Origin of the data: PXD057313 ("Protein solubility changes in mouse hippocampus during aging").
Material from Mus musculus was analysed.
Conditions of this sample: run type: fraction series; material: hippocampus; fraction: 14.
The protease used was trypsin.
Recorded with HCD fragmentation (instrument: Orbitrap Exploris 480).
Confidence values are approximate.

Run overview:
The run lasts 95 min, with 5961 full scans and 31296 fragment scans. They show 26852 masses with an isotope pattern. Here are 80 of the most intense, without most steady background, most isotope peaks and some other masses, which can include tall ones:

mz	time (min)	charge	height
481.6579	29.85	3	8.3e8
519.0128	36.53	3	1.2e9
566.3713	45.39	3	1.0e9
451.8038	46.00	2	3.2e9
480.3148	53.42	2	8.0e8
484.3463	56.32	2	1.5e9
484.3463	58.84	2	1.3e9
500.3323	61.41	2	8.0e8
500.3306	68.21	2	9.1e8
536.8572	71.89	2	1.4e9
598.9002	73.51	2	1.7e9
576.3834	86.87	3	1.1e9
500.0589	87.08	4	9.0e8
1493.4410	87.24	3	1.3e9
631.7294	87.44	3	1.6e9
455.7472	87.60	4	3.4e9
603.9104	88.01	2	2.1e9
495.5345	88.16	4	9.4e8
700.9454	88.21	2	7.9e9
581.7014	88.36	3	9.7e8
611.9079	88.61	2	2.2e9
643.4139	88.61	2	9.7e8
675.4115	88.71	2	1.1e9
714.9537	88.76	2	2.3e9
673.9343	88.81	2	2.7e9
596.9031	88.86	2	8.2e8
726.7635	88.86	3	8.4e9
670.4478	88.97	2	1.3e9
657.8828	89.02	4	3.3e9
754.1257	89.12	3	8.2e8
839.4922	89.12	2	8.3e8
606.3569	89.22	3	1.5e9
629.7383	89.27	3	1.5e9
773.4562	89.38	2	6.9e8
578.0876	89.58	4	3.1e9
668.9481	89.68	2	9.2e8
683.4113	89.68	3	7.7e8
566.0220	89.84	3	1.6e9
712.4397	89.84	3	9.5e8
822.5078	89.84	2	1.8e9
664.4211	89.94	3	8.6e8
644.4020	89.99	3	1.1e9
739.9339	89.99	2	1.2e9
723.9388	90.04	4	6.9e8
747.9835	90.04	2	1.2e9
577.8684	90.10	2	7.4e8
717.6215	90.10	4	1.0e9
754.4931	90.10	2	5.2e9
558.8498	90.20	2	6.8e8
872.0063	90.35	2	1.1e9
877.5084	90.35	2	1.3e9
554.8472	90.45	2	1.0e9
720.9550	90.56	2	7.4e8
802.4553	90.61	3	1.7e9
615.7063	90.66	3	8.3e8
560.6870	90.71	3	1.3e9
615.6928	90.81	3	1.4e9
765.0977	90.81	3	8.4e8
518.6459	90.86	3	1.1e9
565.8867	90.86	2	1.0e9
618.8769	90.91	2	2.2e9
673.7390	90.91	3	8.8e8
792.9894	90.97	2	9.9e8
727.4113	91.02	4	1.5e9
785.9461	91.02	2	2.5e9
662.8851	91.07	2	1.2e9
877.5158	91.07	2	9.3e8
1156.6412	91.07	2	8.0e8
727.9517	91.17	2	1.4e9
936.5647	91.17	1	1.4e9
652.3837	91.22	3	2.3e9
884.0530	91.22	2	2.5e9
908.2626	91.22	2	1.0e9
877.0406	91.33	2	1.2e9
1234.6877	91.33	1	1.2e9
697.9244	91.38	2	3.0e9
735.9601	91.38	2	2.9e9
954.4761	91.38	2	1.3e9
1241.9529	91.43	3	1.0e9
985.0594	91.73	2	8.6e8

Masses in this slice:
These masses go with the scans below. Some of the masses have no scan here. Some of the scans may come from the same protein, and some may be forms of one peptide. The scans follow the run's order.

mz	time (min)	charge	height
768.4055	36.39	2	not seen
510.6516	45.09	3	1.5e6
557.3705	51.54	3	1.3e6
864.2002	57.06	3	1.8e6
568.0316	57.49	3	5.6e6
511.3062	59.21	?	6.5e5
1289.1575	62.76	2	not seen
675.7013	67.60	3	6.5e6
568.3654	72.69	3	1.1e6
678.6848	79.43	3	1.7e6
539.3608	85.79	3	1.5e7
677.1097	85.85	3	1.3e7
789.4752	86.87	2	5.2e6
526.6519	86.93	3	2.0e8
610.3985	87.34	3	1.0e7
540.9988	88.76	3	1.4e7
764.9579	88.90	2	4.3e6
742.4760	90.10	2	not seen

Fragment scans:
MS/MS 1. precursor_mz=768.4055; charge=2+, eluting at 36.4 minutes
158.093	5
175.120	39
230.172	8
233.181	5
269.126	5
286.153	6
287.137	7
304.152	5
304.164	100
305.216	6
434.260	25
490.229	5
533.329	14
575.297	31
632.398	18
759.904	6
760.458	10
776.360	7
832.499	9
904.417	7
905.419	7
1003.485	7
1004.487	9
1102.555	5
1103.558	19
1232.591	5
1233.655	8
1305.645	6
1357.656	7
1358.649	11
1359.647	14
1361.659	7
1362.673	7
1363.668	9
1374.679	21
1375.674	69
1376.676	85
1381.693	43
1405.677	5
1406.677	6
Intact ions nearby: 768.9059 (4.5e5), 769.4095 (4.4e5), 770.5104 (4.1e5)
Peptide call: (+304.21)-EVVQANTADER, probability 0.99
Protein: Sestrin-3 (Sesn3, Q9CYP7)
Annotation:
158.093	y1-NH3
175.120	y1
286.153	y2-H2O
287.137	y2-NH3
304.164	y2
305.216	tag ion
434.260	b1
490.229	y4
533.329	b2
632.398	b3
760.458	b4
776.360	y7
904.417	y8
905.419	y8 iso1
1003.485	y9
1102.555	y10

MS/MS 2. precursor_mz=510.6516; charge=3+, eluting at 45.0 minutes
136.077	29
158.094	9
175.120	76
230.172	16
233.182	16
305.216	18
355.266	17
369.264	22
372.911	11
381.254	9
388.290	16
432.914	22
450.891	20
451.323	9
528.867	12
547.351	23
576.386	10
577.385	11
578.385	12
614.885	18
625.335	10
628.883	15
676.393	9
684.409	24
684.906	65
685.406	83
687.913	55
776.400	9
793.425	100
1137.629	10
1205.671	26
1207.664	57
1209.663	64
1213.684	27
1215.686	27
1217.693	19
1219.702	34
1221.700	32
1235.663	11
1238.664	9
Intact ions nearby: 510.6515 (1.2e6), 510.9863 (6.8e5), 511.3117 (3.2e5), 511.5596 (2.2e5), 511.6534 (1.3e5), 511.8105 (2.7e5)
Peptide call: (+304.21)-K(+304.21)PATSYVR, probability 0.99
Protein: Large ribosomal subunit protein eL28 (Rpl28, P41105)
Annotation:
136.077	Y immonium
158.094	y1-NH3
175.120	y1
305.216	tag ion
369.264	b1 2+
547.351	b5 2+
625.335	y5
628.883	b6 2+
776.400	y7-NH3
793.425	y7

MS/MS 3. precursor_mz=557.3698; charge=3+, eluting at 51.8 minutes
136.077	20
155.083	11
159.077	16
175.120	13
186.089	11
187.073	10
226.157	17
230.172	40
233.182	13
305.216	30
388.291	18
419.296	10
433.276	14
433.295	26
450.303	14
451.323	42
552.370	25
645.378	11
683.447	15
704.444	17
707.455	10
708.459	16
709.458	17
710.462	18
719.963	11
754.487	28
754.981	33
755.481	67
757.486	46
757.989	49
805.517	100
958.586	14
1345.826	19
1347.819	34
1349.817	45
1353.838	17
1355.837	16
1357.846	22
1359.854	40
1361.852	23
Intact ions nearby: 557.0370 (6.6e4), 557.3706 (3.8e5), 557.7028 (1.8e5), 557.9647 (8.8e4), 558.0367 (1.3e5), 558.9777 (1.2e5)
Peptide call: (+304.21)-GAK(+304.21)PGVTK(+304.21), probability 0.65; else (+304.21)-QK(+304.21)PSGLK(+304.21), probability 0.30
Protein: DNA-directed RNA polymerase II subunit RPB2 (Polr2b, Q8CFI7), if the peptide is right
Annotation for the leading candidate:
305.216	tag ion
433.276	b2
433.295	b3 2+
451.323	y1
552.370	y2
708.459	y4
805.517	y5

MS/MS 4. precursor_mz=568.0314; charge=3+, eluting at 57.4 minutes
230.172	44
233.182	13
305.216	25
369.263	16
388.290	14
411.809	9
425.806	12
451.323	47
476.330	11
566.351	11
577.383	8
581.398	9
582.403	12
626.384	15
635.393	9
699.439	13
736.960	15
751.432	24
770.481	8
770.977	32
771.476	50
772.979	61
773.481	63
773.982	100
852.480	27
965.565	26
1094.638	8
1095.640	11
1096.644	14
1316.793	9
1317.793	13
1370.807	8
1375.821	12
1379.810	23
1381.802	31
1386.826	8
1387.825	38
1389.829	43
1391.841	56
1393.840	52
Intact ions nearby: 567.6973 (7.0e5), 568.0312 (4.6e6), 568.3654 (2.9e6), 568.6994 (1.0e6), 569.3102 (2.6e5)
Peptide call: (+304.21)-K(+304.21)LTGGADK(+304.21), probability 0.99
Protein: Nuclear protein localization protein 4 homolog (Nploc4, A0A991EQV5)
Annotation:
305.216	tag ion
369.263	b1 2+
425.806	b2 2+
451.323	y1
476.330	b3 2+
566.351	y2
626.384	b7 2+
751.432	y5
852.480	y6
965.565	y7

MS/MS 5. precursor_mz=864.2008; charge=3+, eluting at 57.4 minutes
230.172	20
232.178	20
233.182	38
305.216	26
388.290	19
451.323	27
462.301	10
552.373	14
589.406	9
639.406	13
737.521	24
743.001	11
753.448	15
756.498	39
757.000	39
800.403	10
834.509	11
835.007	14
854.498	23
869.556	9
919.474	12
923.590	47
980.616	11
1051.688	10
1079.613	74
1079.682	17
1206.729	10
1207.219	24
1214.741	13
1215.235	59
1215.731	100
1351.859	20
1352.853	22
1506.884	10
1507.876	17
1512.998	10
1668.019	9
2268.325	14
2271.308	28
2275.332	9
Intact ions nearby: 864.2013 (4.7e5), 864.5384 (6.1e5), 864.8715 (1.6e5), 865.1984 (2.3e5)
Peptide call: (+304.21)-K(+304.21)ADGVK(+304.21)PQTNSTK(+304.21), probability 0.99
Protein: Calcium/calmodulin-dependent protein kinase type II subunit beta (Camk2b, P28652)
Annotation:
305.216	tag ion
451.323	y1
462.301	b3 2+
552.373	y2
589.406	internal GVK(+304.21)
639.406	y3
737.521	b1
753.448	y4
756.498	b6 2+
757.000	b6 2+ iso1
834.509	y10 2+
835.007	y10 2+ iso1
854.498	y5
923.590	b3
980.616	b4
1051.688	a5
1079.613	y7
1079.682	b5
1668.019	y10

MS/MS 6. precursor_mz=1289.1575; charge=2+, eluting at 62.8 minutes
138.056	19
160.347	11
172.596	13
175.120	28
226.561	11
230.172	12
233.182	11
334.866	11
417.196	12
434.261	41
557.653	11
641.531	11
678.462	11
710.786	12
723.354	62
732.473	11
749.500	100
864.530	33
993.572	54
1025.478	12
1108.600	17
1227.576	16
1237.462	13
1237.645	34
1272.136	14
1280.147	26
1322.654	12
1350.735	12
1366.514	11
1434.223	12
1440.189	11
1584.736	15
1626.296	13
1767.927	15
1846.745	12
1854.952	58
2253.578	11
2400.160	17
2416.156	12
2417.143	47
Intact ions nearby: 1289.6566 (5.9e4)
Peptide call: (+304.21)-ESSDSTNTTIEDEDAK(+304.21)AR, probability 0.99
Protein: Calcium/calmodulin-dependent protein kinase type II subunit beta (Camk2b, P28652)
Annotation:
175.120	y1
434.261	b1
678.462	y3
723.354	b4
732.473	y4-NH3
749.500	y4
864.530	y5
993.572	y6
1025.478	b7
1108.600	y7
1227.576	b9
1237.645	y8
1280.147	precursor-H2O 2+
1322.654	b10-H2O
1350.735	y9
1584.736	b12
1767.927	y13
1854.952	y14

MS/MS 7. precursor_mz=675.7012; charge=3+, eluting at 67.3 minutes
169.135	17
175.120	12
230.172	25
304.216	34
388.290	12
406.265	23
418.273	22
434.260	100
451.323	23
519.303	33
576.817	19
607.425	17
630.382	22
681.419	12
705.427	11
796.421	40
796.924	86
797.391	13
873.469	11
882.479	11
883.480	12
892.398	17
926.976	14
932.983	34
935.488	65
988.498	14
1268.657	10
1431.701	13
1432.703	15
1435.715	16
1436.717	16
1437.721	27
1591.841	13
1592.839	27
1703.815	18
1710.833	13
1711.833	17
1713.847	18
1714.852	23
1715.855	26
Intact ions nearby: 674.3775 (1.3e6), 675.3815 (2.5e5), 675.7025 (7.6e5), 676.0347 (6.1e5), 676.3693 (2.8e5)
Peptide call: (+304.21)-EPVQDDSDLDRK(+304.21), probability 0.99
Protein: Cytoplasmic dynein 1 intermediate chain 1 (Dync1i1, O88485)
Annotation:
304.216	y2 2+
406.265	a1
418.273	y4 2+
434.260	b1
451.323	y1
519.303	y6 2+
576.817	y7 2+
607.425	y2
630.382	b3
705.427	y3-NH3
796.421	y11 2+
873.469	b5
988.498	b6
1591.841	y11

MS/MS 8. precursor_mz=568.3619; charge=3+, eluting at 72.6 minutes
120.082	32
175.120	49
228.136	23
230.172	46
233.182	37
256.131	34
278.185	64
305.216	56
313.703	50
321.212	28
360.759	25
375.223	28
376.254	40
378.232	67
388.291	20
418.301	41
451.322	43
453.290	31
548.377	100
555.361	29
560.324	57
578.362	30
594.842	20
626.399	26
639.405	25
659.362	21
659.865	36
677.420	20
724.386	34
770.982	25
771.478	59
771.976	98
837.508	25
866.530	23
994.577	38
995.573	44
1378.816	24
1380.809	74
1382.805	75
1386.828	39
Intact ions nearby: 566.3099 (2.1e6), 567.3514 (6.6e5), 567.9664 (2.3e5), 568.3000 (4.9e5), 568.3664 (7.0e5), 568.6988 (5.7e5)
Peptide call: (+304.21)-AAFK(+304.21)EPK(+304.21), probability 0.90
Protein: Btk-PH-domain binding protein (Mllt1, Q9ERL0)
Annotation:
120.082	F immonium
305.216	tag ion
376.254	b1
451.322	y1
548.377	y2
555.361	y4 2+
578.362	b5 2+
677.420	y3

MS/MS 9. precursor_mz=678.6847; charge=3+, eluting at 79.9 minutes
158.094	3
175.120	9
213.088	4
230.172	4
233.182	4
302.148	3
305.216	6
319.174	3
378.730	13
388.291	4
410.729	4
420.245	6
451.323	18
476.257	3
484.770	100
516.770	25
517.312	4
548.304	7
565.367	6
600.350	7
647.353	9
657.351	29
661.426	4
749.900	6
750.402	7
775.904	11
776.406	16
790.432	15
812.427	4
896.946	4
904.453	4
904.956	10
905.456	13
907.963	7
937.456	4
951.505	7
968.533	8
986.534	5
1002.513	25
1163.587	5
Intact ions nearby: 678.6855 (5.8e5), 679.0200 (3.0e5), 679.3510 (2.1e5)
Peptide call: (+304.21)-DGAELPDPDRM(+15.99)VVSGR, probability 0.99
Protein: Cell adhesion molecule 2 (Cadm2, Q8BLQ9)
Annotation:
158.094	y1-NH3
175.120	y1
302.148	y3-NH3
305.216	tag ion
319.174	y3
378.730	y7-CH4SO 2+
410.729	y7 2+
420.245	b1
484.770	y9-CH4SO 2+
516.770	y9 2+
517.312	y5
548.304	b3
600.350	y6-CH4SO
657.351	precursor-CH4SO 3+
790.432	b5
968.533	y9-CH4SO
1002.513	b7

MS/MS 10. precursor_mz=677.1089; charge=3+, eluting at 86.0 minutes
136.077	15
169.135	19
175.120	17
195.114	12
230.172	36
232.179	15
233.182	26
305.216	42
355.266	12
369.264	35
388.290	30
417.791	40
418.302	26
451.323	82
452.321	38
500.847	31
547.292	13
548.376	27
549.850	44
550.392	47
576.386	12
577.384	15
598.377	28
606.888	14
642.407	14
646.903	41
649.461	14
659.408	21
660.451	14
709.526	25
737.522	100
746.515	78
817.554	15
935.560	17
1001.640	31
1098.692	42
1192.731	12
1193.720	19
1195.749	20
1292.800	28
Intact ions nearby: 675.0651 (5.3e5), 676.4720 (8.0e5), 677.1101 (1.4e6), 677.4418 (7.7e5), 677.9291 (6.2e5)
Peptide call: (+304.21)-K(+304.21)PPPPSAPVVK(+304.21), probability 0.99
Protein: SH3 domain-containing kinase-binding protein 1 (Sh3kbp1, Q8R550)
Annotation:
195.114	internal PP
305.216	tag ion
369.264	b1 2+
417.791	b2 2+
451.323	y1
547.292	internal PPPPSA
549.850	y8 2+
550.392	y2
598.377	y9 2+
606.888	b6 2+
642.407	b7 2+
646.903	y10 2+
649.461	y3
709.526	a1
737.522	b1
746.515	y4
817.554	y5
1001.640	y7
1098.692	y8
1195.749	y9
1292.800	y10

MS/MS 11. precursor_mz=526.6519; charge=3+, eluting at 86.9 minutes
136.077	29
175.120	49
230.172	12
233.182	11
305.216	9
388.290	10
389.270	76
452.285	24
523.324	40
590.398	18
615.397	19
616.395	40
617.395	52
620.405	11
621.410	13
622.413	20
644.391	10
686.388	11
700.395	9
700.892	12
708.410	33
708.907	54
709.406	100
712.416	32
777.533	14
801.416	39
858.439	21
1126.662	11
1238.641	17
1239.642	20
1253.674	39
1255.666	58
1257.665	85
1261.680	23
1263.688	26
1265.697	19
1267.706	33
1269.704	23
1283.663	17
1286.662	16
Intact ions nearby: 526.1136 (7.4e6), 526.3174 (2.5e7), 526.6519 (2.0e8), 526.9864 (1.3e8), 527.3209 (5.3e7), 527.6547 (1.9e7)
Peptide call: (+304.21)-FAYDGLK(+304.21)R, probability 0.99
Protein: NADH-ubiquinone oxidoreductase 75 kDa subunit, mitochondrial (Ndufs1, Q91VD9)
Annotation:
136.077	Y immonium
175.120	y1
305.216	tag ion
389.270	y4 2+
452.285	b1
523.324	b2
590.398	y2-NH3
686.388	b3
777.533	y4
801.416	b4
858.439	b5
1126.662	y7

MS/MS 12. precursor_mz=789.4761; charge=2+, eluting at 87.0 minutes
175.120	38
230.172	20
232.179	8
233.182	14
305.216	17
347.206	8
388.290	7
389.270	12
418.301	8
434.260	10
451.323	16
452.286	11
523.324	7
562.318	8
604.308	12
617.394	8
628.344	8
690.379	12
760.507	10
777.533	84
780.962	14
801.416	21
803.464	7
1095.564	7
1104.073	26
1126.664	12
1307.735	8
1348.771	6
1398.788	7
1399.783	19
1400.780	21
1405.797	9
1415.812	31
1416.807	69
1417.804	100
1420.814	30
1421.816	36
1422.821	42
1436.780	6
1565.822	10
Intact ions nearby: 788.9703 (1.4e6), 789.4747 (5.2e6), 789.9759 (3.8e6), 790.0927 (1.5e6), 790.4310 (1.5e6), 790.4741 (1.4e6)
Same neutral mass as scan 11, in a different charge state and at about the same time. Shared peaks include scan 11's b1, b2, b4, y1, y4, y4 2+ and y7.
Peptide call: (+304.21)-FAYDGLK(+304.21)R, probability 0.95
Protein: NADH-ubiquinone oxidoreductase 75 kDa subunit, mitochondrial (Ndufs1, Q91VD9)
Annotation:
175.120	y1
305.216	tag ion
389.270	y4 2+
452.286	b1
523.324	b2
760.507	y4-NH3
777.533	y4
780.962	precursor-NH3 2+
801.416	b4
1126.664	y7

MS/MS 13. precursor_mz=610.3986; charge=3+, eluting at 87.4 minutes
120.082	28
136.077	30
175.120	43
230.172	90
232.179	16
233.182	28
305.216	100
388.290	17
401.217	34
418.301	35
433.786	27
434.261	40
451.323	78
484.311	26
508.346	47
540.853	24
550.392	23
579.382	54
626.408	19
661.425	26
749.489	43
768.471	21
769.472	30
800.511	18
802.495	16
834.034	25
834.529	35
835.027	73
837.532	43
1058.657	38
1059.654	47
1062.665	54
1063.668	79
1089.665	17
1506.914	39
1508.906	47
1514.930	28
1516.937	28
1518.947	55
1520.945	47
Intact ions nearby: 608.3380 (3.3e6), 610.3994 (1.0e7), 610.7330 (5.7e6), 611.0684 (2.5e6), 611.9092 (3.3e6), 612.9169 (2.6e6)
Peptide call: (+304.21)-EK(+304.21)TLGLAGK(+304.21), probability 0.99
Protein: Metabotropic glycine receptor (Gpr158, Q8C419)
Annotation:
305.216	tag ion
433.786	b2 2+
434.261	b1
451.323	y1
484.311	b3 2+
508.346	y2
540.853	b4 2+
579.382	y3
661.425	b7 2+
749.489	y5
1063.668	b4-NH3

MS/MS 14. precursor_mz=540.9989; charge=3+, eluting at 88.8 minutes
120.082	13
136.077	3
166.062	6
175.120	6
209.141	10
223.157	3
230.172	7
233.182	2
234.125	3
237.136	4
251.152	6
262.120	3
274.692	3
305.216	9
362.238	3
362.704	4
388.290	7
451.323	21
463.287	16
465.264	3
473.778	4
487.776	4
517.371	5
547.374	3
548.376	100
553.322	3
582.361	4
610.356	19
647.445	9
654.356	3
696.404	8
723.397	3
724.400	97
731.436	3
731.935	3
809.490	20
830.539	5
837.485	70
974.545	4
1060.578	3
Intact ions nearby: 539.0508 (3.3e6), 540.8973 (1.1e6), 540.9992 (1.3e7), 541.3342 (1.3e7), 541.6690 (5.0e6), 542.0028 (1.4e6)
Peptide call: (+304.21)-GTFNIHVPK(+304.21), probability 0.99
Protein: Embigin (Emb, P21995)
Annotation:
120.082	F immonium
209.141	internal HV-CO
223.157	internal IH-CO
234.125	internal FN-CO
237.136	internal HV
251.152	internal IH
262.120	internal FN
274.692	y2 2+
305.216	tag ion
362.238	b1
451.323	y1
463.287	b2
487.776	b6 2+
548.376	y2
582.361	a3
610.356	b3
647.445	y3
696.404	a4
724.400	b4
809.490	a5
837.485	b5
974.545	b6

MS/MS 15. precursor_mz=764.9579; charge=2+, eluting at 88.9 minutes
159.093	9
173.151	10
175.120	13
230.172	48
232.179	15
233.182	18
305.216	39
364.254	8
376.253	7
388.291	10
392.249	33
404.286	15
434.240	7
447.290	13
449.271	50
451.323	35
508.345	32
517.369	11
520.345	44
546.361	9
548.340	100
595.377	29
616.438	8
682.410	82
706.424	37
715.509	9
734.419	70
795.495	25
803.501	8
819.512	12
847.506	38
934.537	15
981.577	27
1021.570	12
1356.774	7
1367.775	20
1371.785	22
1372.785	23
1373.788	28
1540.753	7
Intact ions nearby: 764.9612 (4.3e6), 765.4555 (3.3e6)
Peptide call: (+304.21)-SGVWISSGK(+304.21), probability 0.99
Protein: MKIAA0297 protein (Tecpr2, Q6ZQE1)
Annotation:
159.093	W immonium
305.216	tag ion
364.254	a1
392.249	b1
449.271	b2
451.323	y1
508.345	y2
520.345	a3
548.340	b3
595.377	y3
682.410	y4
706.424	a4
734.419	b4
795.495	y5
819.512	a5
847.506	b5
934.537	b6
981.577	y6
1021.570	b7

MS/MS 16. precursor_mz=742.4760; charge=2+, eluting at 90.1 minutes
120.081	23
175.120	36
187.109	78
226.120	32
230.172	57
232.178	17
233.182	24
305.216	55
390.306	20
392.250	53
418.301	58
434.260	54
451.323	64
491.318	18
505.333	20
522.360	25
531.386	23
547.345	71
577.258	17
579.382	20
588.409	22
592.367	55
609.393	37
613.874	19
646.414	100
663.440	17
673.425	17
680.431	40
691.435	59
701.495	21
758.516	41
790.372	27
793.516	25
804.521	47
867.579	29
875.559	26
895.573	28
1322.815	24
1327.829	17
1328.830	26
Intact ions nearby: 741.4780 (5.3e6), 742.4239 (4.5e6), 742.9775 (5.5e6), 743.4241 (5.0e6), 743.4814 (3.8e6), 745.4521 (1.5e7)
Peptide call: (+304.21)-SLSVIASAK(+304.21), probability 0.99
Protein: Metabotropic glycine receptor (Gpr158, Q8C419)
Annotation:
305.216	tag ion
392.250	b1
451.323	y1
505.333	b2
522.360	y2
592.367	b3
609.393	y3
663.440	a4
673.425	b4-H2O
680.431	y4
691.435	b4
793.516	y5
804.521	b5
875.559	b6

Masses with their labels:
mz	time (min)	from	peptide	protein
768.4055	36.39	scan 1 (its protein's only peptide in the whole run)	(+304.21)-EVVQANTADER	Sesn3 (rests on one peptide)
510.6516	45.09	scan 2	(+304.21)-K(+304.21)PATSYVR	Rpl28
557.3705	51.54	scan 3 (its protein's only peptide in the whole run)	(+304.21)-GAK(+304.21)PGVTK(+304.21) (uncertain)	Polr2b, if the peptide is right (rests on one peptide)
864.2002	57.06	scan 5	(+304.21)-K(+304.21)ADGVK(+304.21)PQTNSTK(+304.21)	Camk2b
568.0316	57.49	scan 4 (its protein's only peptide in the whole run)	(+304.21)-K(+304.21)LTGGADK(+304.21)	Nploc4 (rests on one peptide)
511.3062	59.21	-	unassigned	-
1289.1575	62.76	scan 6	(+304.21)-ESSDSTNTTIEDEDAK(+304.21)AR	Camk2b
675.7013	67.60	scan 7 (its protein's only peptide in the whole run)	(+304.21)-EPVQDDSDLDRK(+304.21)	Dync1i1 (rests on one peptide)
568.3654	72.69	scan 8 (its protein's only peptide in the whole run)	(+304.21)-AAFK(+304.21)EPK(+304.21)	Mllt1 (rests on one peptide)
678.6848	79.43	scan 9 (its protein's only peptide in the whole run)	(+304.21)-DGAELPDPDRM(+15.99)VVSGR	Cadm2 (rests on one peptide)
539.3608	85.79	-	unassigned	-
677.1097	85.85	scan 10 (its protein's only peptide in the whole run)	(+304.21)-K(+304.21)PPPPSAPVVK(+304.21)	Sh3kbp1 (rests on one peptide)
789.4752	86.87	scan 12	(+304.21)-FAYDGLK(+304.21)R	Ndufs1
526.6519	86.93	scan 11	(+304.21)-FAYDGLK(+304.21)R	Ndufs1
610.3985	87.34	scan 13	(+304.21)-EK(+304.21)TLGLAGK(+304.21)	Gpr158
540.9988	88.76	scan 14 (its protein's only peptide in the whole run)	(+304.21)-GTFNIHVPK(+304.21)	Emb (rests on one peptide)
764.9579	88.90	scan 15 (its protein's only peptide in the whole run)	(+304.21)-SGVWISSGK(+304.21)	Tecpr2 (rests on one peptide)
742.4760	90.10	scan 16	(+304.21)-SLSVIASAK(+304.21)	Gpr158

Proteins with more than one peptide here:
- Scans 5 and 6: 2 peptides of Calcium/calmodulin-dependent protein kinase type II subunit beta (Camk2b, P28652). These scans cover residues 348-360 and 393-410 of its 542 residues.
- Scans 13 and 16: 2 peptides of Metabotropic glycine receptor (Gpr158, Q8C419). These scans cover residues 902-919 of its 1200 residues.